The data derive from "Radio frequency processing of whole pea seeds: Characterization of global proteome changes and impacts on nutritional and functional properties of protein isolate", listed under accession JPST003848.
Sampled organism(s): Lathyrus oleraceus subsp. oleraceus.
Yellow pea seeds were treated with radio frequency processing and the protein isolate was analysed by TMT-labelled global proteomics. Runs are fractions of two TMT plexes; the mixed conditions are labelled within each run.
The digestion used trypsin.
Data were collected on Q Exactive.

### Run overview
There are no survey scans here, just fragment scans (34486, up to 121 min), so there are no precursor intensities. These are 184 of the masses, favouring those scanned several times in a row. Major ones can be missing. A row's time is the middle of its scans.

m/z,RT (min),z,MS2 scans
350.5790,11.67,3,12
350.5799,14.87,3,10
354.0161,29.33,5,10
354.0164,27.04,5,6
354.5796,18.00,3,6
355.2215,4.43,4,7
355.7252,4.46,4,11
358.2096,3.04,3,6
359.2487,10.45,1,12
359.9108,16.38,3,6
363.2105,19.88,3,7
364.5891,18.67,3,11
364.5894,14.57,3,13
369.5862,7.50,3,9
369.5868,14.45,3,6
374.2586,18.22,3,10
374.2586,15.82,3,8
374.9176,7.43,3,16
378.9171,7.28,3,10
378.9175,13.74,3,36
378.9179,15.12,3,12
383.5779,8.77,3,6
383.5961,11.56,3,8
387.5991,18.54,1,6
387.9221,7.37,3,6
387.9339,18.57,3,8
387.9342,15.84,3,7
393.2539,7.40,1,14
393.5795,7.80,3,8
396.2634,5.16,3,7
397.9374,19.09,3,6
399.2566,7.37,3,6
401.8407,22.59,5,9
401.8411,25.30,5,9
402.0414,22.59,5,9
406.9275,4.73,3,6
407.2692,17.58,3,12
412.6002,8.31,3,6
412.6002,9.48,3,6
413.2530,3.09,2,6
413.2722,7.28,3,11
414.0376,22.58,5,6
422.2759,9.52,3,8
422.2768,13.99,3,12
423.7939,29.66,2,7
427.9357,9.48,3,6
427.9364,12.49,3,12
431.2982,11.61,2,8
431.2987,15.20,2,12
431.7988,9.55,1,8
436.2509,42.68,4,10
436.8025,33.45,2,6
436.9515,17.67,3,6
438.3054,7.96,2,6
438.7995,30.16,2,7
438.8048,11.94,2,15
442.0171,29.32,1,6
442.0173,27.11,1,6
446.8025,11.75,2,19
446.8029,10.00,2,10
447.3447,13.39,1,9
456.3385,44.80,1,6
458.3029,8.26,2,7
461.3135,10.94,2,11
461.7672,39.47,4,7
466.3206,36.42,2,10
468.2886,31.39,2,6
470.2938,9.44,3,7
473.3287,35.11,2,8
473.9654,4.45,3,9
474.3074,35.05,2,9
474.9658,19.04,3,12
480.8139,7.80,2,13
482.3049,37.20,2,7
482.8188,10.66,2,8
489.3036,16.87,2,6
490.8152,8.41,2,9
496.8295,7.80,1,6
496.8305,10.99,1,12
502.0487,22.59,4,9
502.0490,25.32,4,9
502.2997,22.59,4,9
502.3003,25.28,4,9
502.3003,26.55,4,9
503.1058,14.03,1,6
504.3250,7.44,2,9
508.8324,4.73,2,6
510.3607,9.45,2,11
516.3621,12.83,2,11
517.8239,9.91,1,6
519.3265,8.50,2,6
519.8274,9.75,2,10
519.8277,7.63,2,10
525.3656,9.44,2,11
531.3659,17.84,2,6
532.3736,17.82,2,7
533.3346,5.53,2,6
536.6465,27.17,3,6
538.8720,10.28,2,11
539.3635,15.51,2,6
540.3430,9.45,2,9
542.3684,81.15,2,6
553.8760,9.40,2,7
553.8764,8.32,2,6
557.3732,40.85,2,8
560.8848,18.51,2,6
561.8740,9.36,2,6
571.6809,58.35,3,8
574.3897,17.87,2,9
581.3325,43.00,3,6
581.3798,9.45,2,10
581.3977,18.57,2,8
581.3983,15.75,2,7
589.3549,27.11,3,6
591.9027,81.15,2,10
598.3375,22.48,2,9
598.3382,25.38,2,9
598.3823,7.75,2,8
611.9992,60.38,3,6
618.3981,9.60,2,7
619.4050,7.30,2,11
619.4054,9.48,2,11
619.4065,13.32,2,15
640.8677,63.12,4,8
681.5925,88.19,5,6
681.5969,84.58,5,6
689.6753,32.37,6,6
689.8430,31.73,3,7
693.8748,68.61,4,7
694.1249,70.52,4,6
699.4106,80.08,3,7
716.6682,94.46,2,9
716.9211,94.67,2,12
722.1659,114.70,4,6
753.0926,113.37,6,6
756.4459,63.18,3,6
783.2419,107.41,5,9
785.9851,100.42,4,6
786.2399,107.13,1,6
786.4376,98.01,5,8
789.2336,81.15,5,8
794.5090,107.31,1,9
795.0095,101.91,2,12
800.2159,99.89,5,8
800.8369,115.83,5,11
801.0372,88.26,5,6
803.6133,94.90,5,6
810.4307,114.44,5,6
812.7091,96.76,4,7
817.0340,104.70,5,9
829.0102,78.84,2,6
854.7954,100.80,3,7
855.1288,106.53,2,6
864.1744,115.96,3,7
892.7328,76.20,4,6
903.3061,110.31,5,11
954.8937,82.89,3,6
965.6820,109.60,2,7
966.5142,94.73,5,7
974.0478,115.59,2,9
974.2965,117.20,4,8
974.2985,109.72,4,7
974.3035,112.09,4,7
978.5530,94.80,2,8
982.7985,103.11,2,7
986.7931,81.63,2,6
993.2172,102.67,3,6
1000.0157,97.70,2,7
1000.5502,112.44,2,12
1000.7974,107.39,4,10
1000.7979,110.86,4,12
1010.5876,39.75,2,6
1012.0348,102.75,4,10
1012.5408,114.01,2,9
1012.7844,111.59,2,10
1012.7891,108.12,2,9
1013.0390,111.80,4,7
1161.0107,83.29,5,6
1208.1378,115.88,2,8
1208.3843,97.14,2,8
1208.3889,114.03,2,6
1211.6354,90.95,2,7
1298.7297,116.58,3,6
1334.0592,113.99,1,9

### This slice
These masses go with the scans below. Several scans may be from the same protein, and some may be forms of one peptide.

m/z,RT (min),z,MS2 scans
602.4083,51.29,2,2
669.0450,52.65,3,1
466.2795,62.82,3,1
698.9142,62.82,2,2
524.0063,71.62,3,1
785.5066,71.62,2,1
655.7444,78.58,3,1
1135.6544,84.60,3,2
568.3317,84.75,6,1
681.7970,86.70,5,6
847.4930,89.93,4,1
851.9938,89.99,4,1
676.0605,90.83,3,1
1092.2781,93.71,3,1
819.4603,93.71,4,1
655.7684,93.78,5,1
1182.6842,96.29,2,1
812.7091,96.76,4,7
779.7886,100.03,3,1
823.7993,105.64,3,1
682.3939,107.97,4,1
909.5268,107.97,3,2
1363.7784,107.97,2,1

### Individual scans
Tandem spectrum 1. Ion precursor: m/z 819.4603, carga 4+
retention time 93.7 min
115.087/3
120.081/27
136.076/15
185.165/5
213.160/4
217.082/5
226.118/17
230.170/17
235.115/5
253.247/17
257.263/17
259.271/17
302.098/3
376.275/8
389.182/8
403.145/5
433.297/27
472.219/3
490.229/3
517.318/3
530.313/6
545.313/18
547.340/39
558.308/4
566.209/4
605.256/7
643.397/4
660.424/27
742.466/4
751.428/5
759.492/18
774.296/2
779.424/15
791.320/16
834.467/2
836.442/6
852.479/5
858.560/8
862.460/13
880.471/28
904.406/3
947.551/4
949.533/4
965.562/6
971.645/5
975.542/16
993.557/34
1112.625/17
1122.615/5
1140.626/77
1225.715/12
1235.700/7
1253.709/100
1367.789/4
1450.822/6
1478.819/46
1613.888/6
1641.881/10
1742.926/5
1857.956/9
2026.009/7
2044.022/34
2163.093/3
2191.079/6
Leading candidate: [TMT6plex]-SK[Succinyl]PHTLFLPQYTDADFILVVLNGK[TMT6plex], probability 0.90
Fragment matches: 1253.709 -> b8, 1140.626 -> b7, 1478.819 -> b10, 547.340 -> y3, 2044.022 -> b15, 993.557 -> b6, 880.471 -> b5, 660.424 -> y4, 433.297 -> y2, 120.081 -> F immonium, 759.492 -> y5, 545.313 -> b2, 226.118 -> PQ internal, 1112.625 -> a7, 230.170 -> tag ion, 975.542 -> b6-18, 779.424 -> b4, 136.076 -> Y immonium, 862.460 -> b5-18, 1225.715 -> a8, 1641.881 -> b11, 1857.956 -> b13, 376.275 -> y1, 858.560 -> y6, 389.182 -> PQY internal, 1235.700 -> b8-18, 2026.009 -> b15-18, 605.256 -> PQYTD internal, 1450.822 -> a10, 2191.079 -> b16, 530.313 -> y3-17, 1613.888 -> a11, 965.562 -> a6, 1742.926 -> b12, 403.145 -> TDAD internal, 971.645 -> y7, 185.165 -> LV-28 internal, 1122.615 -> b7-18, 751.428 -> a4, 852.479 -> a5, 217.082 -> TD internal, 213.160 -> LV internal, 742.466 -> y5-17, 643.397 -> y4-17, 2163.093 -> a16, 517.318 -> a2, 490.229 -> PQYT internal, 302.098 -> DAD internal

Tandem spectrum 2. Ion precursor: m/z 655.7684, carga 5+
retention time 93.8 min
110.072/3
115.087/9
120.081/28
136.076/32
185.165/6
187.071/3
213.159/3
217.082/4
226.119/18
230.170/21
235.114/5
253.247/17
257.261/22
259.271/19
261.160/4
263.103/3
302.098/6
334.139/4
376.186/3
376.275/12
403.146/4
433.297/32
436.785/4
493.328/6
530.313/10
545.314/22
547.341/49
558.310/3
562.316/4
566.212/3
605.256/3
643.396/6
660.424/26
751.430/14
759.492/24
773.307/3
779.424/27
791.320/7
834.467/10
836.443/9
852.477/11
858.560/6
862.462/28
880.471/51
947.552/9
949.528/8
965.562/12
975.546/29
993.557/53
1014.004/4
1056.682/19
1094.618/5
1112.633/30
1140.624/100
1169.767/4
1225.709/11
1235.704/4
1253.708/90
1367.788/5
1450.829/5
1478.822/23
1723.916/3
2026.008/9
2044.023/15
Same neutral mass as scan 1, at another charge and at about the same time. The peaks in common include scan 1's b10, b15, y1, y2, y3, y4, y5 and y6.
Leading candidate: [TMT6plex]-SK[Succinyl]PHTLFLPQYTDADFILVVLNGK[TMT6plex], probability 0.90
Fragment matches: 1140.624 -> b7, 1253.708 -> b8, 993.557 -> b6, 880.471 -> b5, 547.341 -> y3, 433.297 -> y2, 136.076 -> Y immonium, 1112.633 -> a7, 975.546 -> b6-18, 120.081 -> F immonium, 862.462 -> b5-18, 779.424 -> b4, 660.424 -> y4, 759.492 -> y5, 1478.822 -> b10, 545.314 -> b2, 230.170 -> tag ion, 226.119 -> PQ internal, 2044.023 -> b15, 751.430 -> a4, 965.562 -> a6, 376.275 -> y1, 852.477 -> a5, 1225.709 -> a8, 530.313 -> y3-17, 2026.008 -> b15-18, 858.560 -> y6, 185.165 -> LV-28 internal, 643.396 -> y4-17, 302.098 -> DAD internal, 1450.829 -> a10, 1235.704 -> b8-18, 261.160 -> LF internal, 217.082 -> TD internal, 334.139 -> ADF internal, 1014.004 -> b15-17^2, 403.146 -> TDAD internal, 213.159 -> LV internal, 605.256 -> PQYTD internal, 110.072 -> H immonium, 263.103 -> DF internal, 376.186 -> DFI internal, 187.071 -> DA internal

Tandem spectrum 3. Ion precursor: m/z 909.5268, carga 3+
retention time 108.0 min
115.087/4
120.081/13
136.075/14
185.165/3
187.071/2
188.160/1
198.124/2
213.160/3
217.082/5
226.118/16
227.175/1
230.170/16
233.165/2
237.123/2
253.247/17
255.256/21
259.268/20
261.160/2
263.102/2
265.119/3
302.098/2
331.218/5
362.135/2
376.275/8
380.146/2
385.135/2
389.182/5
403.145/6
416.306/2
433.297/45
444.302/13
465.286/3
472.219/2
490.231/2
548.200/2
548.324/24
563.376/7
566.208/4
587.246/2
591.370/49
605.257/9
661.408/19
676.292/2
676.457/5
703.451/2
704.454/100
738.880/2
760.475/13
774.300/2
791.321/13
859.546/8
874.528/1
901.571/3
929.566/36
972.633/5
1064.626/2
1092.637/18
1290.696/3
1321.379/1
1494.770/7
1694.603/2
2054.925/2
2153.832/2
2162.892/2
Leading candidate: [TMT6plex]-TLFLPQYTDADFILVVLS[Formyl]GK[TMT6plex], probability 0.45 or [TMT6plex]-TIFLPQYTDADFILVVLS[Formyl]GK[TMT6plex], probability 0.45
The I/L forms fit the peaks equally well.
Fragment matches under the best match: 704.454 -> b4, 591.370 -> b3, 433.297 -> y2, 929.566 -> b6, 548.324 -> y3, 661.408 -> y4, 1092.637 -> b7, 230.170 -> tag ion, 226.118 -> PQ internal, 136.075 -> Y immonium, 760.475 -> y5, 120.081 -> F immonium, 444.302 -> b2, 605.257 -> PQYTD internal, 859.546 -> y6, 376.275 -> y1, 563.376 -> a3, 1494.770 -> b11, 403.145 -> TDAD internal, 389.182 -> PQY internal, 972.633 -> y7, 676.457 -> a4, 217.082 -> TD internal, 331.218 -> b1, 901.571 -> a6, 213.160 -> LV internal, 185.165 -> LV-28 internal, 265.119 -> YT internal, 1290.696 -> b9-18, 233.165 -> LF-28 internal, 490.231 -> PQYT internal, 416.306 -> a2, 302.098 -> DAD internal, 198.124 -> PQ-28 internal, 261.160 -> LF internal, 187.071 -> DA internal, 263.102 -> DF internal, 380.146 -> YTD internal, 362.135 -> YTD-18 internal, 676.292 -> PQYTDA internal, 237.123 -> YT-28 internal, 227.175 -> IL internal

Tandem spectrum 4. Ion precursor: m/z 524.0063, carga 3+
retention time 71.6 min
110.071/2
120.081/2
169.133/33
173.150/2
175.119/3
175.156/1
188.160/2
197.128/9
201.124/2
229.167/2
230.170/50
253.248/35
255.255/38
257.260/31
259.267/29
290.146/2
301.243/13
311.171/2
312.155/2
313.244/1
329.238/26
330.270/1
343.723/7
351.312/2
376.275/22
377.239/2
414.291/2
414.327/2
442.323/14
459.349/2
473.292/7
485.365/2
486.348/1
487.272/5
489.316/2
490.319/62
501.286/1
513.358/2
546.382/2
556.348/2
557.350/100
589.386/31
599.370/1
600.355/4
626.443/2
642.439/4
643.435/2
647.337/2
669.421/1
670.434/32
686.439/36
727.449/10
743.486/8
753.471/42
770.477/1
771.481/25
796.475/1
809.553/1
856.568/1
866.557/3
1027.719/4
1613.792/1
Leading candidate: [TMT6plex]-VLDLTIPVNK[TMT6plex], probability 0.99
Fragment matches: 557.350 -> b3, 490.319 -> y2, 230.170 -> tag ion, 753.471 -> b5-18, 686.439 -> y4, 169.133 -> PV-28 internal, 670.434 -> b4, 589.386 -> y3, 329.238 -> b1, 771.481 -> b5, 376.275 -> y1, 442.323 -> b2, 301.243 -> a1, 197.128 -> PV internal, 743.486 -> a5, 473.292 -> y2-17, 343.723 -> y4^2, 642.439 -> a4, 866.557 -> b6-18, 311.171 -> PVN internal, 414.327 -> a2

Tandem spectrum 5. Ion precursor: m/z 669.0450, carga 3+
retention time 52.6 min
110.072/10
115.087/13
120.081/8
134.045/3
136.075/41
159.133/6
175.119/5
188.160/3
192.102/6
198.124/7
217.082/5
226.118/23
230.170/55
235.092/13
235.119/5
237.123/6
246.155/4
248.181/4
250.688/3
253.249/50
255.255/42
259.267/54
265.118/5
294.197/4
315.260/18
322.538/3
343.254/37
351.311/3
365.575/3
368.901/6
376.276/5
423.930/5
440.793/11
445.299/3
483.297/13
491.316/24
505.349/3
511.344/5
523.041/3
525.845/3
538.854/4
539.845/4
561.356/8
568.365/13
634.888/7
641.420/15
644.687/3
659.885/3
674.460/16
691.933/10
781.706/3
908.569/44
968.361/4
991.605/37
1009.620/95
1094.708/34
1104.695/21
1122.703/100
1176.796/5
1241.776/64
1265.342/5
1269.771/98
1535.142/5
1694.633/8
Leading candidate: [TMT6plex]-SK[TMT6plex]PHTLFLPQYTD, probability 0.50 or [TMT6plex]-SK[TMT6plex]PHTIFLPQYTD, probability 0.50
The I/L forms fit the peaks equally well.
Fragment matches under the best match: 1122.703 -> b6, 1269.771 -> b7, 1009.620 -> b5, 1241.776 -> a7, 230.170 -> tag ion, 908.569 -> b4, 136.075 -> Y immonium, 991.605 -> b5-18, 1094.708 -> a6, 226.118 -> PQ internal, 1104.695 -> b6-18, 674.460 -> b2, 235.092 -> y2, 110.072 -> H immonium, 691.933 -> b8^2, 120.081 -> F immonium, 198.124 -> PQ-28 internal, 237.123 -> YT-28 internal, 235.119 -> PH internal, 217.082 -> y2-18, 265.118 -> YT internal, 134.045 -> y1

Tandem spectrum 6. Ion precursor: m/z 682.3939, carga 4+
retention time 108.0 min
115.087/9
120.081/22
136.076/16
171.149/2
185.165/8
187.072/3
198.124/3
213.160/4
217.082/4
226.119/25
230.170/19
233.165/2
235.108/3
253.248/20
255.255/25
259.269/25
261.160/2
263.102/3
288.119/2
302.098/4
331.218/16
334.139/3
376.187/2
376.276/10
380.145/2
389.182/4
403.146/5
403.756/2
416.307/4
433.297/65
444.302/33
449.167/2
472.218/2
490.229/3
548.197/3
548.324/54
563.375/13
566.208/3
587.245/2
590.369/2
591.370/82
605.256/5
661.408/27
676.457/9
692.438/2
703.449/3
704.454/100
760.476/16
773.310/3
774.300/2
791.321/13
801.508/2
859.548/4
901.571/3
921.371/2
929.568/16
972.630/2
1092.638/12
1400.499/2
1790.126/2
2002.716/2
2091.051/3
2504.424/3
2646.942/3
Leading candidate: [TMT6plex]-TLFLPQYTDADFILVVLS[Formyl]GK[TMT6plex], probability 0.45 or [TMT6plex]-TIFLPQYTDADFILVVLS[Formyl]GK[TMT6plex], probability 0.45
The I/L forms fit the peaks equally well.
Fragment matches under the best match: 704.454 -> b4, 591.370 -> b3, 433.297 -> y2, 548.324 -> y3, 444.302 -> b2, 661.408 -> y4, 226.119 -> PQ internal, 120.081 -> F immonium, 230.170 -> tag ion, 136.076 -> Y immonium, 929.568 -> b6, 760.476 -> y5, 331.218 -> b1, 563.375 -> a3, 1092.638 -> b7, 376.276 -> y1, 676.457 -> a4, 185.165 -> LV-28 internal, 403.146 -> TDAD internal, 605.256 -> PQYTD internal, 389.182 -> PQY internal, 213.160 -> LV internal, 859.548 -> y6, 416.307 -> a2, 217.082 -> TD internal, 302.098 -> DAD internal, 901.571 -> a6, 334.139 -> ADF internal, 198.124 -> PQ-28 internal, 490.229 -> PQYT internal, 235.108 -> DF-28 internal, 263.102 -> DF internal, 187.072 -> DA internal, 288.119 -> TDA internal, 380.145 -> YTD internal, 801.508 -> b5, 972.630 -> y7, 376.187 -> DFI internal, 261.160 -> LF internal, 233.165 -> LF-28 internal, 449.167 -> DADF internal

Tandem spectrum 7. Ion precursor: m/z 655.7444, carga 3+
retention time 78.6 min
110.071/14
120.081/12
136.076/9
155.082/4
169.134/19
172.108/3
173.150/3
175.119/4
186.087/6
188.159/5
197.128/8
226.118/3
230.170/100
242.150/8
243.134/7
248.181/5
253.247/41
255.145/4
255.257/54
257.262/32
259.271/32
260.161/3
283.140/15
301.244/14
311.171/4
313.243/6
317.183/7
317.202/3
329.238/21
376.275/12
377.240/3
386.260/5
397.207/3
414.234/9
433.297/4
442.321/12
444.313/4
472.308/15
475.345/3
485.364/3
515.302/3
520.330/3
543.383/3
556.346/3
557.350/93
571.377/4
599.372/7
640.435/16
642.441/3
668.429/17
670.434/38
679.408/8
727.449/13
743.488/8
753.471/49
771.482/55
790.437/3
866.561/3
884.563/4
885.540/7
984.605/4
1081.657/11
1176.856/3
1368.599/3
Leading candidate: [TMT6plex]-VLDLTIPVK[TMT6plex]NPGQL, probability 0.65 or [TMT6plex]-VLDLTIPVNK[TMT6plex]PGQL, probability 0.05
The peaks leave doubt about the order of one residue pair.
Fragment matches under the best match: 230.170 -> tag ion, 557.350 -> b3, 771.482 -> b5, 753.471 -> b5-18, 670.434 -> b4, 329.238 -> b1, 668.429 -> PVK[TMT6plex]N internal, 283.140 -> PGQ internal, 301.244 -> a1, 442.321 -> b2, 1081.657 -> y8, 414.234 -> y4, 743.488 -> a5, 242.150 -> y2-18, 317.183 -> y3, 885.540 -> y6, 243.134 -> y2-17, 984.605 -> y7, 571.377 -> VK[TMT6plex]N internal, 884.563 -> b6, 866.561 -> b6-18, 397.207 -> y4-17, 260.161 -> y2, 642.441 -> a4

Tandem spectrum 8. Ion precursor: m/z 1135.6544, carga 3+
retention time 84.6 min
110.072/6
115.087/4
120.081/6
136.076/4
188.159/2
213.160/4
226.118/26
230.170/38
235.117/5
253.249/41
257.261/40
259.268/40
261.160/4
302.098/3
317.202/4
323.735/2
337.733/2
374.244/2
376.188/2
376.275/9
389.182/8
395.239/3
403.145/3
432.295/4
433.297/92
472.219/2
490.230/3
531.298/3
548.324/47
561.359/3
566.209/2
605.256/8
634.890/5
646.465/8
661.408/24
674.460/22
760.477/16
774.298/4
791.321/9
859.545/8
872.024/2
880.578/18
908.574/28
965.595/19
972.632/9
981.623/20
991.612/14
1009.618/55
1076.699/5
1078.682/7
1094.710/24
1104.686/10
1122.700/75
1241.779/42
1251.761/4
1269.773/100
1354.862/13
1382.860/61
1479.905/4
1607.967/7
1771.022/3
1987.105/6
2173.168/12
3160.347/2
Leading candidate: [TMT6plex]-SK[TMT6plex]PHTLFLPQYTDADFILVVLS[Formyl]GK[TMT6plex], probability 0.45 or [TMT6plex]-SK[TMT6plex]PHTIFLPQYTDADFILVVLS[Formyl]GK[TMT6plex], probability 0.45
The I/L forms fit the peaks equally well.
Fragment matches under the best match: 1269.773 -> b7, 433.297 -> y2, 1122.700 -> b6, 1382.860 -> b8, 1009.618 -> b5, 548.324 -> y3, 1241.779 -> a7, 230.170 -> tag ion, 908.574 -> b4, 226.118 -> PQ internal, 1094.710 -> a6, 661.408 -> y4, 674.460 -> b2, 981.623 -> a5, 880.578 -> a4, 760.477 -> y5, 991.612 -> b5-18, 1354.862 -> a8, 2173.168 -> b15, 1104.686 -> b6-18, 972.632 -> y7, 376.275 -> y1, 389.182 -> PQY internal, 646.465 -> a2, 859.545 -> y6, 605.256 -> PQYTD internal, 1607.967 -> b10, 1987.105 -> b13, 120.081 -> F immonium, 110.072 -> H immonium, 235.117 -> PH internal, 261.160 -> LF internal, 213.160 -> LV internal, 136.076 -> Y immonium, 1251.761 -> b7-18, 1479.905 -> b9, 317.202 -> b1, 531.298 -> y3-17, 490.230 -> PQYT internal, 1771.022 -> b11, 302.098 -> DAD internal, 403.145 -> TDAD internal, 337.733 -> b2^2, 374.244 -> LFL internal, 376.188 -> DFI internal

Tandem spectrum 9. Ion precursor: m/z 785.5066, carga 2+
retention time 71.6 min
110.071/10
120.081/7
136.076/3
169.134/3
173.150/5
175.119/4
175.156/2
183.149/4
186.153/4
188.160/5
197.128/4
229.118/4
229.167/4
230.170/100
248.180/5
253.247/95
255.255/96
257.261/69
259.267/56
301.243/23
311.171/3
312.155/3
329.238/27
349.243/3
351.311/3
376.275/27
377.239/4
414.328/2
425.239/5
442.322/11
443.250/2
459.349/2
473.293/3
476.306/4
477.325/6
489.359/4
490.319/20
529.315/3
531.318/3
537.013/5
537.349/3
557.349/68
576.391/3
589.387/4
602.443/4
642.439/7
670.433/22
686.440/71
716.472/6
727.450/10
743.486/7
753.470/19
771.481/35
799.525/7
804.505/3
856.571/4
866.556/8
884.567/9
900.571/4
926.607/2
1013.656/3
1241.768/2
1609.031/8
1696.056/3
Same neutral mass as scan 4, in a different charge state and at about the same time. Recurring here: that scan's b2, b3, b4, b5, y1, y2, y3 and y4.
Leading candidate: [TMT6plex]-VLDLTIPVNK[TMT6plex], probability 0.99
Fragment matches: 230.170 -> tag ion, 686.440 -> y4, 557.349 -> b3, 771.481 -> b5, 329.238 -> b1, 376.275 -> y1, 301.243 -> a1, 670.433 -> b4, 490.319 -> y2, 753.470 -> b5-18, 442.322 -> b2, 884.567 -> b6, 866.556 -> b6-18, 799.525 -> y5, 743.486 -> a5, 642.439 -> a4, 900.571 -> y6, 856.571 -> a6, 589.387 -> y3, 473.293 -> y2-17, 1013.656 -> y7, 311.171 -> PVN internal, 1241.768 -> y9, 443.250 -> LDLT internal, 414.328 -> a2

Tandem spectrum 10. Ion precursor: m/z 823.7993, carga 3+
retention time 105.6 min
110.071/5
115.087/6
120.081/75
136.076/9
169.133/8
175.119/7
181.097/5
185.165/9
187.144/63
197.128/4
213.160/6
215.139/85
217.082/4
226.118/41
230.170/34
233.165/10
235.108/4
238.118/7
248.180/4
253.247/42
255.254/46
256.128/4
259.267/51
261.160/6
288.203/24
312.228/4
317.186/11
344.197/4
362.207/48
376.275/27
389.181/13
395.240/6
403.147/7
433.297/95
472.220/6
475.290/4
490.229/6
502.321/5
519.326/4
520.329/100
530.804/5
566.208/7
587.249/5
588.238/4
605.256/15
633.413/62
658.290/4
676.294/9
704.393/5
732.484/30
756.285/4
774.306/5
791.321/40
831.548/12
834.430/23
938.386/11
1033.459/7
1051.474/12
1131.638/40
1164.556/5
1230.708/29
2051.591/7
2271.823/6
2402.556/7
Leading candidate: TLFLPQYTDADFILVVLSGK[TMT6plex], probability 0.45 or TIFLPQYTDADFILVVLSGK[TMT6plex], probability 0.45
The I/L forms fit the peaks equally well.
Fragment matches under the best match: 520.329 -> y3, 433.297 -> y2, 215.139 -> b2, 120.081 -> F immonium, 187.144 -> a2, 633.413 -> y4, 362.207 -> b3, 226.118 -> PQ internal, 230.170 -> tag ion, 732.484 -> y5, 376.275 -> y1, 605.256 -> PQYTD internal, 389.181 -> PQY internal, 831.548 -> y6, 233.165 -> LF-28 internal, 185.165 -> LV-28 internal, 676.294 -> PQYTDA internal, 136.076 -> Y immonium, 403.147 -> TDAD internal, 261.160 -> LF internal, 213.160 -> LV internal, 490.229 -> PQYT internal, 502.321 -> y3-18, 217.082 -> TD internal, 197.128 -> b2-18, 312.228 -> LVV internal, 344.197 -> b3-18, 475.290 -> b4

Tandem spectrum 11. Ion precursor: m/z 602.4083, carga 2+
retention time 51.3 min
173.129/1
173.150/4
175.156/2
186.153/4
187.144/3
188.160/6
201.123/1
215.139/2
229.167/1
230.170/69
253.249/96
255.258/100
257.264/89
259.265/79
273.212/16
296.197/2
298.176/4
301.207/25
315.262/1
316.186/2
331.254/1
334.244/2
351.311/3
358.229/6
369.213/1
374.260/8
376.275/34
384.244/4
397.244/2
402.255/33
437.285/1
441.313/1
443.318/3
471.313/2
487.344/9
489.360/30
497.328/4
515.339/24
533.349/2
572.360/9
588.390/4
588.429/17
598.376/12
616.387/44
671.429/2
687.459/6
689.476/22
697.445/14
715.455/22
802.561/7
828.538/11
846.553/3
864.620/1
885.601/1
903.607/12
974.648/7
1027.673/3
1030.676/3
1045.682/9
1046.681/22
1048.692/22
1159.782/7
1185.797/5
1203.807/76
Leading candidate: [TMT6plex]-ATLTVLK[TMT6plex], probability 0.99
Fragment matches: 1203.807 -> parent, 230.170 -> tag ion, 616.387 -> b4, 376.275 -> y1, 402.255 -> b2, 489.360 -> y2, 301.207 -> b1, 515.339 -> b3, 715.455 -> b5, 689.476 -> y4, 588.429 -> y3, 273.212 -> a1, 697.445 -> b5-18, 903.607 -> y6, 598.376 -> b4-18, 828.538 -> b6, 487.344 -> a3, 374.260 -> a2, 802.561 -> y5, 687.459 -> a5, 298.176 -> TLT-18 internal, 384.244 -> b2-18, 497.328 -> b3-18, 588.390 -> a4, 316.186 -> TLT internal, 885.601 -> y6-18

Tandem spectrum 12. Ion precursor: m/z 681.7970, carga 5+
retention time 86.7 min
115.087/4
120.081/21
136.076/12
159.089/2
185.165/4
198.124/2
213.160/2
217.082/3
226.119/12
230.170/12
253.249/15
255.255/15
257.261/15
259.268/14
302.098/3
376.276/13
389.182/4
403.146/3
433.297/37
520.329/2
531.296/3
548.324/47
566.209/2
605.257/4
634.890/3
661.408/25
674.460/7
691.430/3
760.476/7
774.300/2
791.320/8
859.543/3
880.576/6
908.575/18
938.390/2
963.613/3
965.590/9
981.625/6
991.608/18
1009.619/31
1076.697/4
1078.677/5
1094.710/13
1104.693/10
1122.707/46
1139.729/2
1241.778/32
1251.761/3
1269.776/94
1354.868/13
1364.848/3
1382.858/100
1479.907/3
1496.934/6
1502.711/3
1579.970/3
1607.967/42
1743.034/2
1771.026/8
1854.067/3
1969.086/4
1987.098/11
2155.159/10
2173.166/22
Leading candidate: [TMT6plex]-SK[TMT6plex]PHTLFLPQYTDADFILVVLN[Deamidated]GK[TMT6plex], probability 0.99
Fragment matches: 1382.858 -> b8, 1269.776 -> b7, 548.324 -> y3, 1122.707 -> b6, 1607.967 -> b10, 433.297 -> y2, 1241.778 -> a7, 1009.619 -> b5, 661.408 -> y4, 2173.166 -> b15, 120.081 -> F immonium, 908.575 -> b4, 991.608 -> b5-18, 1354.868 -> a8, 1094.710 -> a6, 376.276 -> y1, 136.076 -> Y immonium, 226.119 -> PQ internal, 230.170 -> tag ion, 1987.098 -> b13, 1104.693 -> b6-18, 2155.159 -> b15-18, 1771.026 -> b11, 674.460 -> b2, 760.476 -> y5, 981.625 -> a5, 880.576 -> a4, 1969.086 -> b13-18, 605.257 -> PQYTD internal, 389.182 -> PQY internal, 185.165 -> LV-28 internal, 859.543 -> y6, 403.146 -> TDAD internal, 1854.067 -> b12-18, 1579.970 -> a10, 217.082 -> TD internal, 302.098 -> DAD internal, 1479.907 -> b9, 1364.848 -> b8-18, 531.296 -> y3-17, 1251.761 -> b7-18, 198.124 -> PQ-28 internal, 213.160 -> LV internal, 1743.034 -> a11

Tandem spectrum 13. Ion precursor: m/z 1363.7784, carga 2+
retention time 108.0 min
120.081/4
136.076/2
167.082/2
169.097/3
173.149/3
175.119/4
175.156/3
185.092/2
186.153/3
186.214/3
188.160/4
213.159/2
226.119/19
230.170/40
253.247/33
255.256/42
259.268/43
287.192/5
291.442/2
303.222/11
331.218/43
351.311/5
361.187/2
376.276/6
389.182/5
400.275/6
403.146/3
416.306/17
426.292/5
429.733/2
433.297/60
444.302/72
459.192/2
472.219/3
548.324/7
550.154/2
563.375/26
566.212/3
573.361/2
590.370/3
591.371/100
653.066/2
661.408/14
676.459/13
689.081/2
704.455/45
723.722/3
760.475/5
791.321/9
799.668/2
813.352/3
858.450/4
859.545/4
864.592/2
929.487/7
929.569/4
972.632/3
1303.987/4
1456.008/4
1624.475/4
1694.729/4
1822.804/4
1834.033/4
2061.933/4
Leading candidate: [TMT6plex]-TLFLPQYTDADFILVVLS[Formyl]GK[TMT6plex], probability 0.45 or [TMT6plex]-TIFLPQYTDADFILVVLS[Formyl]GK[TMT6plex], probability 0.45
The I/L forms fit the peaks equally well.
Fragment matches under the best match: 591.371 -> b3, 444.302 -> b2, 433.297 -> y2, 704.455 -> b4, 331.218 -> b1, 230.170 -> tag ion, 563.375 -> a3, 226.119 -> PQ internal, 416.306 -> a2, 661.408 -> y4, 676.459 -> a4, 303.222 -> a1, 548.324 -> y3, 376.276 -> y1, 760.475 -> y5, 389.182 -> PQY internal, 426.292 -> b2-18, 120.081 -> F immonium, 859.545 -> y6, 929.569 -> b6, 403.146 -> TDAD internal, 972.632 -> y7, 136.076 -> Y immonium, 573.361 -> b3-18, 213.159 -> LV internal

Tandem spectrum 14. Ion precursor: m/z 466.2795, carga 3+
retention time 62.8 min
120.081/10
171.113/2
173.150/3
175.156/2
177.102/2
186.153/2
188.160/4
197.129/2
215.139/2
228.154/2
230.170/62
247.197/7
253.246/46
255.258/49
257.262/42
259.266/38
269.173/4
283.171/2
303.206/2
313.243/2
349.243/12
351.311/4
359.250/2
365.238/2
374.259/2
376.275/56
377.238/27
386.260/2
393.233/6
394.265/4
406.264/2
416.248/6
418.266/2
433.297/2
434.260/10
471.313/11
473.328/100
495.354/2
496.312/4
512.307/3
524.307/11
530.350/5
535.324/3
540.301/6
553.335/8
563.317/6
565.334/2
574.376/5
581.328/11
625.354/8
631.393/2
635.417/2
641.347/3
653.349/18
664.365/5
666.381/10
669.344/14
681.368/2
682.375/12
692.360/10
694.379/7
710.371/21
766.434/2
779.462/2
Leading candidate: [TMT6plex]-FFEITPGK[TMT6plex], probability 0.99
Fragment matches: 230.170 -> tag ion, 376.275 -> y1, 377.238 -> b1, 653.349 -> b3, 349.243 -> a1, 524.307 -> b2, 120.081 -> F immonium, 625.354 -> a3, 530.350 -> y3, 496.312 -> a2, 631.393 -> y4, 433.297 -> y2, 359.250 -> y1-17, 766.434 -> b4

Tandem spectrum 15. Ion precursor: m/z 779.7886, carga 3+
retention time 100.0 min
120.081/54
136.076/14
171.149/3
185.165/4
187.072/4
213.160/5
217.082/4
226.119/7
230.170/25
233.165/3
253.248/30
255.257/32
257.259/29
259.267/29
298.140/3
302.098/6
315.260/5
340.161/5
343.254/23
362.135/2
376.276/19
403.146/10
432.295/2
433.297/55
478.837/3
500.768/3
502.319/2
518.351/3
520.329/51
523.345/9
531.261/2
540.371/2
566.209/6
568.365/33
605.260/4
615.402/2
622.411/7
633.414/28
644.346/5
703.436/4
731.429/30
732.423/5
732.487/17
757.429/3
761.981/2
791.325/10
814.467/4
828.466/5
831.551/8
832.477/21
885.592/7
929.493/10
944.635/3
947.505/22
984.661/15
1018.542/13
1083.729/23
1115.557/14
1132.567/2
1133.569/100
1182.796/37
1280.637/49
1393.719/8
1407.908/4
Leading candidate: [TMT6plex]-LPQYTDADFILVVLSGK[TMT6plex], probability 0.99
Fragment matches: 1133.569 -> b8, 433.297 -> y2, 120.081 -> F immonium, 520.329 -> y3, 1280.637 -> b9, 568.365 -> b3, 731.429 -> b4, 633.414 -> y4, 230.170 -> tag ion, 343.254 -> b1, 947.505 -> b6, 832.477 -> b5, 376.276 -> y1, 732.487 -> y5, 136.076 -> Y immonium, 1115.557 -> b8-18, 1018.542 -> b7, 929.493 -> b6-18, 403.146 -> TDAD internal, 831.551 -> y6, 1393.719 -> b10, 226.119 -> PQ internal, 302.098 -> DAD internal, 315.260 -> a1, 213.160 -> LV internal, 217.082 -> TD internal, 814.467 -> b5-18, 703.436 -> a4, 185.165 -> LV-28 internal, 605.260 -> PQYTD internal, 187.072 -> DA internal, 944.635 -> y7, 615.402 -> y4-18, 540.371 -> a3, 502.319 -> y3-18

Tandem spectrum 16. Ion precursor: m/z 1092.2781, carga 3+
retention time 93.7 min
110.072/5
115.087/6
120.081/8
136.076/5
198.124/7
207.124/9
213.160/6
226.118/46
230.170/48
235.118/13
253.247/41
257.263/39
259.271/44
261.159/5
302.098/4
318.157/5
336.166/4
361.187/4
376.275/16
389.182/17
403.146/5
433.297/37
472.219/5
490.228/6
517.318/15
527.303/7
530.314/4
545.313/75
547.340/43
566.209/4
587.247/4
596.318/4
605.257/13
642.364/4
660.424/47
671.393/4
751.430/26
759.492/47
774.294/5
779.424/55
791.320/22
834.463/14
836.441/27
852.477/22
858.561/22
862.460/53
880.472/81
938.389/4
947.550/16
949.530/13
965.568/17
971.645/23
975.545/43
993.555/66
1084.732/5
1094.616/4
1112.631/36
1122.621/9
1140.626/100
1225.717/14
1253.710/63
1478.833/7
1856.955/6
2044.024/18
Same neutral mass as scan 1, in a different charge state and at about the same time. Shared peaks include that scan's b15, y1, y2, y3, y4, y5, y6 and y7.
Leading candidate: [TMT6plex]-SK[Succinyl]PHTLFLPQYTDADFILVVLNGK[TMT6plex], probability 0.90
Fragment matches: 1140.626 -> b7, 880.472 -> b5, 545.313 -> b2, 993.555 -> b6, 1253.710 -> b8, 779.424 -> b4, 862.460 -> b5-18, 230.170 -> tag ion, 660.424 -> y4, 759.492 -> y5, 226.118 -> PQ internal, 547.340 -> y3, 975.545 -> b6-18, 433.297 -> y2, 1112.631 -> a7, 751.430 -> a4, 971.645 -> y7, 858.561 -> y6, 852.477 -> a5, 2044.024 -> b15, 389.182 -> PQY internal, 376.275 -> y1, 517.318 -> a2, 1225.717 -> a8, 605.257 -> PQYTD internal, 235.118 -> PH internal, 1122.621 -> b7-18, 207.124 -> PH-28 internal, 120.081 -> F immonium, 198.124 -> PQ-28 internal, 527.303 -> b2-18, 490.228 -> PQYT internal, 213.160 -> LV internal, 1084.732 -> y8, 136.076 -> Y immonium, 110.072 -> H immonium, 261.159 -> LF internal, 403.146 -> TDAD internal, 318.157 -> PHT-18 internal, 302.098 -> DAD internal, 530.314 -> y3-17, 642.364 -> b3, 336.166 -> PHT internal, 596.318 -> PHTLF internal

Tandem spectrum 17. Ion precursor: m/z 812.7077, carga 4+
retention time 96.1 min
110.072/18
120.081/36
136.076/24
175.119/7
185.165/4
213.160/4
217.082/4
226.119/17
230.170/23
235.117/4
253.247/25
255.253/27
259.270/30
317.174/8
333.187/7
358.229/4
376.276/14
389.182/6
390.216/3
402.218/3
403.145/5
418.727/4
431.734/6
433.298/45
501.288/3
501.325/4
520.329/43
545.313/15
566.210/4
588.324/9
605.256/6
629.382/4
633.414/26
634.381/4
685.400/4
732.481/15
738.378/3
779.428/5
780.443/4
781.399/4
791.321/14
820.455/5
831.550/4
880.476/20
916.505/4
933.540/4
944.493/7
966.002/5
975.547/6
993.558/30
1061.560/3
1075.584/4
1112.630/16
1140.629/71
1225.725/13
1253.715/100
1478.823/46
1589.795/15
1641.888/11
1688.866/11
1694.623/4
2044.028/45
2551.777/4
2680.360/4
Leading candidate: [TMT6plex]-SK[Succinyl]PHTLFLPQYTDADFILVVLSGK[TMT6plex], probability 0.45 or [TMT6plex]-SK[Succinyl]PHTIFLPQYTDADFILVVLSGK[TMT6plex], probability 0.45
The I/L forms fit the peaks equally well.
Fragment matches under the best match: 1253.715 -> b8, 1140.629 -> b7, 1478.823 -> b10, 433.298 -> y2, 2044.028 -> b15, 520.329 -> y3, 120.081 -> F immonium, 993.558 -> b6, 633.414 -> y4, 136.076 -> Y immonium, 230.170 -> tag ion, 880.476 -> b5, 110.072 -> H immonium, 226.119 -> PQ internal, 1112.630 -> a7, 732.481 -> y5, 545.313 -> b2, 376.276 -> y1, 1641.888 -> b11, 975.547 -> b6-18, 431.734 -> b5-18^2, 389.182 -> PQY internal, 605.256 -> PQYTD internal, 779.428 -> b4, 403.145 -> TDAD internal, 358.229 -> y5-17^2, 235.117 -> PH internal, 831.550 -> y6, 213.160 -> LV internal, 217.082 -> TD internal, 185.165 -> LV-28 internal, 390.216 -> b4^2

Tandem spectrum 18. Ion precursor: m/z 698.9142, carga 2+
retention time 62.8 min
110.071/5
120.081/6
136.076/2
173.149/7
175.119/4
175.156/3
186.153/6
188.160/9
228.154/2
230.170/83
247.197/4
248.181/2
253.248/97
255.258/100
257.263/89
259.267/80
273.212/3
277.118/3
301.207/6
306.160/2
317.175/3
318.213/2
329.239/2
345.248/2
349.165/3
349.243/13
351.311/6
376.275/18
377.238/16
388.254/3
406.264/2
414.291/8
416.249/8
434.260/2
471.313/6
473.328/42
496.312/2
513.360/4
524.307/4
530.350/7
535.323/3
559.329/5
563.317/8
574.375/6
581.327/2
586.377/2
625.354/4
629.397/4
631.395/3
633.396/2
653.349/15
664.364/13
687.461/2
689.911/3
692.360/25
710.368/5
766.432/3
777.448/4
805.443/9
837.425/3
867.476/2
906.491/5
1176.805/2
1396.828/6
Leading candidate: [TMT6plex]-FFEITGPK[TMT6plex], probability 0.45 or [TMT6plex]-FFEITPGK[TMT6plex], probability 0.25
The peaks leave doubt about the order of one residue pair.
Fragment matches under the best match: 230.170 -> tag ion, 473.328 -> y2, 376.275 -> y1, 377.238 -> b1, 653.349 -> b3, 349.243 -> a1, 530.350 -> y3, 1396.828 -> parent, 120.081 -> F immonium, 906.491 -> b6-18, 524.307 -> b2, 625.354 -> a3, 689.911 -> parent-18^2, 766.432 -> b4, 631.395 -> y4, 496.312 -> a2, 867.476 -> b5

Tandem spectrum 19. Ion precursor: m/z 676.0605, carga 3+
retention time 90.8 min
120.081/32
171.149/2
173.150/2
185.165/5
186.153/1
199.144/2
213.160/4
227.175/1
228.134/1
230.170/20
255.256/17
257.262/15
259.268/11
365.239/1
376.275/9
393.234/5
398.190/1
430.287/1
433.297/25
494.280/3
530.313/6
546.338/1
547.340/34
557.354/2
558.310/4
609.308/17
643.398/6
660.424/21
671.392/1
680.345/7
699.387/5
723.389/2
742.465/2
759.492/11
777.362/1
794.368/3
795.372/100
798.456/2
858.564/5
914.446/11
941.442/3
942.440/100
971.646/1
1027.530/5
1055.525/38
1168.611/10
Relative to scan 2, the neutral mass is about 1248.65 Da lighter. Shared peaks include scan 2's y1, y2, y3, y4, y5 and y6. Shifted by that mass: scan 2's b15 to 795.372 (b5 here).
Leading candidate: [TMT6plex]-YTDADFILVVLNGK[TMT6plex], probability 0.99
Fragment matches: 795.372 -> b5, 942.440 -> b6, 1055.525 -> b7, 547.340 -> y3, 120.081 -> F immonium, 433.297 -> y2, 660.424 -> y4, 230.170 -> tag ion, 609.308 -> b3, 759.492 -> y5, 914.446 -> a6, 1168.611 -> b8, 376.275 -> y1, 680.345 -> b4, 530.313 -> y3-17, 643.398 -> y4-17, 185.165 -> LV-28 internal, 393.234 -> b1, 858.564 -> y6, 1027.530 -> a7, 213.160 -> LV internal, 494.280 -> b2, 171.149 -> VV-28 internal, 742.465 -> y5-17, 199.144 -> VV internal, 365.239 -> a1, 971.646 -> y7, 228.134 -> LN internal, 227.175 -> IL internal, 777.362 -> b5-18

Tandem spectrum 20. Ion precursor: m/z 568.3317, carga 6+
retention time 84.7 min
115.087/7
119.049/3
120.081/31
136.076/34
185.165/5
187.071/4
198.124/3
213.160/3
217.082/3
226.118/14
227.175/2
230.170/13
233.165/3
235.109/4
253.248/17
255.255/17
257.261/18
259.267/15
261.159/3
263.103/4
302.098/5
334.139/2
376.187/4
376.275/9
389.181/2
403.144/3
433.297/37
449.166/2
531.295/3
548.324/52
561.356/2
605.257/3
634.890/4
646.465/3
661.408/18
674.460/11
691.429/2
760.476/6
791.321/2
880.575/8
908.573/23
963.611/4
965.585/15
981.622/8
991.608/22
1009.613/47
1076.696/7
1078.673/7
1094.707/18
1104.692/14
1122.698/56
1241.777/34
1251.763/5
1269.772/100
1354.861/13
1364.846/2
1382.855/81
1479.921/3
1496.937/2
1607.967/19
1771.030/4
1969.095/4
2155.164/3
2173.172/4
Same neutral mass as scan 12, at another charge, but 2 min earlier. Shared peaks include scan 12's b10, b11, b15, y1, y2, y3, y4 and y5.
Leading candidate: [TMT6plex]-SK[TMT6plex]PHTLFLPQYTDADFILVVLN[Deamidated]GK[TMT6plex], probability 0.99
Fragment matches: 1269.772 -> b7, 1382.855 -> b8, 1122.698 -> b6, 548.324 -> y3, 1009.613 -> b5, 433.297 -> y2, 1241.777 -> a7, 136.076 -> Y immonium, 120.081 -> F immonium, 908.573 -> b4, 991.608 -> b5-18, 1607.967 -> b10, 1094.707 -> a6, 661.408 -> y4, 226.118 -> PQ internal, 1104.692 -> b6-18, 230.170 -> tag ion, 1354.861 -> a8, 674.460 -> b2, 376.275 -> y1, 981.622 -> a5, 880.575 -> a4, 760.476 -> y5, 302.098 -> DAD internal, 1251.763 -> b7-18, 185.165 -> LV-28 internal, 263.103 -> DF internal, 1771.030 -> b11, 376.187 -> DFI internal, 235.109 -> DF-28 internal, 2173.172 -> b15, 1969.095 -> b13-18, 187.071 -> DA internal, 261.159 -> LF internal, 1479.921 -> b9, 646.465 -> a2, 217.082 -> TD internal, 213.160 -> LV internal, 233.165 -> LF-28 internal, 605.257 -> PQYTD internal, 531.295 -> y3-17, 2155.164 -> b15-18, 198.124 -> PQ-28 internal, 403.144 -> TDAD internal, 227.175 -> IL internal, 334.139 -> ADF internal, 449.166 -> DADF internal, 389.181 -> PQY internal, 1364.846 -> b8-18

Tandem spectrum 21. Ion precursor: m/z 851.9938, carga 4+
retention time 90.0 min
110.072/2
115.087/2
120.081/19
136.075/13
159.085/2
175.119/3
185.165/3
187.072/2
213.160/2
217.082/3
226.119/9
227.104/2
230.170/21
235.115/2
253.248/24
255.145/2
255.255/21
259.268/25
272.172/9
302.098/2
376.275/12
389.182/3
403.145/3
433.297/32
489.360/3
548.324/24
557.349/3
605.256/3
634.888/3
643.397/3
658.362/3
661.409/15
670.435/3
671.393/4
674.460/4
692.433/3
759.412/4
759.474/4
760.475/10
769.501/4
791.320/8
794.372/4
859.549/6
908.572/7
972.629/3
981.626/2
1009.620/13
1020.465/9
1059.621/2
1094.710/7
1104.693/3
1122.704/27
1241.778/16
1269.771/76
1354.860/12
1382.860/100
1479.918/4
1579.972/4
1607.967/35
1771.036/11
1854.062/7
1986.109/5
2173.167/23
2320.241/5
Same neutral mass as scan 20, at another charge, but 5 min later. The peaks in common include that scan's b10, b11, b15, y1, y2, y3, y4 and y5.
Leading candidate: [TMT6plex]-SK[TMT6plex]PHTLFLPQYTDADFILVVLN[Deamidated]GK[TMT6plex], probability 0.99
Fragment matches: 1382.860 -> b8, 1269.771 -> b7, 1607.967 -> b10, 433.297 -> y2, 1122.704 -> b6, 548.324 -> y3, 2173.167 -> b15, 230.170 -> tag ion, 120.081 -> F immonium, 1241.778 -> a7, 661.409 -> y4, 1009.620 -> b5, 136.075 -> Y immonium, 1354.860 -> a8, 376.275 -> y1, 1771.036 -> b11, 760.475 -> y5, 226.119 -> PQ internal, 1094.710 -> a6, 1854.062 -> b12-18, 908.572 -> b4, 859.549 -> y6, 2320.241 -> b16, 674.460 -> b2, 1479.918 -> b9, 1579.972 -> a10, 389.182 -> PQY internal, 403.145 -> TDAD internal, 605.256 -> PQYTD internal, 972.629 -> y7, 217.082 -> TD internal, 185.165 -> LV-28 internal, 1104.693 -> b6-18, 643.397 -> y4-18, 110.072 -> H immonium, 302.098 -> DAD internal, 981.626 -> a5, 213.160 -> LV internal, 187.072 -> DA internal

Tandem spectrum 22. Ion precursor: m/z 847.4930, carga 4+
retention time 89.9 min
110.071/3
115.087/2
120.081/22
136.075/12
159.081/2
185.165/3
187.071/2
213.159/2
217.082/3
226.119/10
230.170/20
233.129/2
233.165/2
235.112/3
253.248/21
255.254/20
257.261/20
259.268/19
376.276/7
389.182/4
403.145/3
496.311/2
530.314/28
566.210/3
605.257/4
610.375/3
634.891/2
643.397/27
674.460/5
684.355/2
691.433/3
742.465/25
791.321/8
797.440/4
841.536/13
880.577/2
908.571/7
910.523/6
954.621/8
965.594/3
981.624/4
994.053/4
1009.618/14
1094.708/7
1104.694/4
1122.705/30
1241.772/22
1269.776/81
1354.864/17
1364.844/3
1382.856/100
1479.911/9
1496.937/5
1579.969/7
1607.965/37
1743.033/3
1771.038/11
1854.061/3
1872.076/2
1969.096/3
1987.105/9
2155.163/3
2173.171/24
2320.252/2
Against scan 21, this peptide measures about 18.00 Da lighter. The peaks in common include scan 21's b7, b8, b9, b10, b11, b15, b16 and y1. Shifted by that mass: scan 21's y3 to 530.314, y4 to 643.397, y5 to 742.465, y6 to 841.536, y7 to 954.621.
Leading candidate: [TMT6plex]-SK[TMT6plex]PHTLFLPQYTDADFILVVLN[Ammonia-loss]GK[TMT6plex], probability 0.75
Fragment matches: 1382.856 -> b8, 1269.776 -> b7, 1607.965 -> b10, 1122.705 -> b6, 530.314 -> y3, 643.397 -> y4, 742.465 -> y5, 2173.171 -> b15, 120.081 -> F immonium, 1241.772 -> a7, 230.170 -> tag ion, 1354.864 -> a8, 1009.618 -> b5, 841.536 -> y6, 136.075 -> Y immonium, 1771.038 -> b11, 226.119 -> PQ internal, 1987.105 -> b13, 1479.911 -> b9, 954.621 -> y7, 1579.969 -> a10, 908.571 -> b4, 1094.708 -> a6, 376.276 -> y1, 674.460 -> b2, 605.257 -> PQYTD internal, 994.053 -> b13^2, 981.624 -> a5, 1104.694 -> b6-18, 389.182 -> PQY internal, 403.145 -> TDAD internal, 1969.096 -> b13-18, 2155.163 -> b15-18, 1743.033 -> a11, 217.082 -> TD internal, 110.071 -> H immonium, 1854.061 -> b12-18, 185.165 -> LV-28 internal, 1364.844 -> b8-18, 213.159 -> LV internal, 880.577 -> a4, 1872.076 -> b12, 2320.252 -> b16, 496.311 -> b5-18^2, 187.071 -> DA internal

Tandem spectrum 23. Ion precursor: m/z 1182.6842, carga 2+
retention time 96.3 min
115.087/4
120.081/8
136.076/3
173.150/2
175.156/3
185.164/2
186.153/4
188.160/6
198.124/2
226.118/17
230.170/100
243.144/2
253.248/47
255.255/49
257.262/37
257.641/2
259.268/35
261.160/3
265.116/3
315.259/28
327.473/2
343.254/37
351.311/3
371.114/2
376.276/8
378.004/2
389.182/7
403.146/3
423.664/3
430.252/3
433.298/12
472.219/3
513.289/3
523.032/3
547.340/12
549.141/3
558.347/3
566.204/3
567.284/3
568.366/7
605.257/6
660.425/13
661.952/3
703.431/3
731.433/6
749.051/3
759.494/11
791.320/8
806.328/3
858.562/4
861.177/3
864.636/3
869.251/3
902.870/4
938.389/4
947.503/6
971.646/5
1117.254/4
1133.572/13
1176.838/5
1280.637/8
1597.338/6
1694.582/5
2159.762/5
Compared with scan 19, the neutral mass is about 338.19 Da heavier. The peaks in common include scan 19's y1, y2, y3, y4, y5, y6 and y7. Moved by the same mass: scan 19's b1 to 731.433 (b4 here), b3 to 947.503 (b6 here), b5 to 1133.572 (b8 here), b6 to 1280.637 (b9 here).
Leading candidate: [TMT6plex]-LPQYTDADFILVVLNGK[TMT6plex], probability 0.99
Fragment matches: 230.170 -> tag ion, 343.254 -> b1, 315.259 -> a1, 660.425 -> y4, 1133.572 -> b8, 433.298 -> y2, 547.340 -> y3, 759.494 -> y5, 376.276 -> y1, 120.081 -> F immonium, 1280.637 -> b9, 389.182 -> PQY internal, 568.366 -> b3, 605.257 -> PQYTD internal, 947.503 -> b6, 731.433 -> b4, 971.646 -> y7, 858.562 -> y6, 136.076 -> Y immonium, 403.146 -> TDAD internal, 703.431 -> a4

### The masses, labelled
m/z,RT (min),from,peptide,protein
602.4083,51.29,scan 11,[TMT6plex]-ATLTVLK[TMT6plex],vc-2
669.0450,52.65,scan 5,[TMT6plex]-SK[TMT6plex]PHTLFLPQYTD (I or L uncertain),vc-2
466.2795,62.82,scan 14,[TMT6plex]-FFEITPGK[TMT6plex],a variant or close relative of vc-2
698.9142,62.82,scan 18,[TMT6plex]-FFEITGPK[TMT6plex] (only a guess),-
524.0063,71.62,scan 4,[TMT6plex]-VLDLTIPVNK[TMT6plex],a variant or close relative of vc-2
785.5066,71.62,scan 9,[TMT6plex]-VLDLTIPVNK[TMT6plex],a variant or close relative of vc-2
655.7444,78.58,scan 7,[TMT6plex]-VLDLTIPVK[TMT6plex]NPGQL (uncertain),-
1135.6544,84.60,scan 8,[TMT6plex]-SK[TMT6plex]PHTLFLPQYTDADFILVVLS[Formyl]GK[TMT6plex] (I or L uncertain),a variant or close relative of vc-2
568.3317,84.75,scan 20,[TMT6plex]-SK[TMT6plex]PHTLFLPQYTDADFILVVLN[Deamidated]GK[TMT6plex],vc-2
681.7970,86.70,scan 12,[TMT6plex]-SK[TMT6plex]PHTLFLPQYTDADFILVVLN[Deamidated]GK[TMT6plex],vc-2
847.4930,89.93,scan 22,[TMT6plex]-SK[TMT6plex]PHTLFLPQYTDADFILVVLN[Ammonia-loss]GK[TMT6plex] (uncertain),"vc-2, if the peptide is right"
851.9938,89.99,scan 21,[TMT6plex]-SK[TMT6plex]PHTLFLPQYTDADFILVVLN[Deamidated]GK[TMT6plex],vc-2
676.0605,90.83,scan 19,[TMT6plex]-YTDADFILVVLNGK[TMT6plex],vc-2
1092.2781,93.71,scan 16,[TMT6plex]-SK[Succinyl]PHTLFLPQYTDADFILVVLNGK[TMT6plex],vc-2
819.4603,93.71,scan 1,[TMT6plex]-SK[Succinyl]PHTLFLPQYTDADFILVVLNGK[TMT6plex],vc-2
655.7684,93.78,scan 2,[TMT6plex]-SK[Succinyl]PHTLFLPQYTDADFILVVLNGK[TMT6plex],vc-2
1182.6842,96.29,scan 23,[TMT6plex]-LPQYTDADFILVVLNGK[TMT6plex],vc-2
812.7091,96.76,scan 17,[TMT6plex]-SK[Succinyl]PHTLFLPQYTDADFILVVLSGK[TMT6plex] (I or L uncertain),a variant or close relative of vc-2
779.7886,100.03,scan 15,[TMT6plex]-LPQYTDADFILVVLSGK[TMT6plex],a variant or close relative of vc-2
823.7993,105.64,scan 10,TLFLPQYTDADFILVVLSGK[TMT6plex] (I or L uncertain),a variant or close relative of vc-2
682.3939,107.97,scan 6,[TMT6plex]-TLFLPQYTDADFILVVLS[Formyl]GK[TMT6plex] (I or L uncertain),a variant or close relative of vc-2
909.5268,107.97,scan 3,[TMT6plex]-TLFLPQYTDADFILVVLS[Formyl]GK[TMT6plex] (I or L uncertain),a variant or close relative of vc-2
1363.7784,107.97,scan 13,[TMT6plex]-TLFLPQYTDADFILVVLS[Formyl]GK[TMT6plex] (I or L uncertain),a variant or close relative of vc-2

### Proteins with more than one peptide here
- Scans 1, 2, 3, 4, 5, 6, 8, 9, 10, 11, 12, 13, 14, 15, 16, 17, 19, 20, 21 and 23: 10 peptides of Vicilin 47k (vc-2, D3VNE2) or of its close relatives. Scan 22 may belong here too.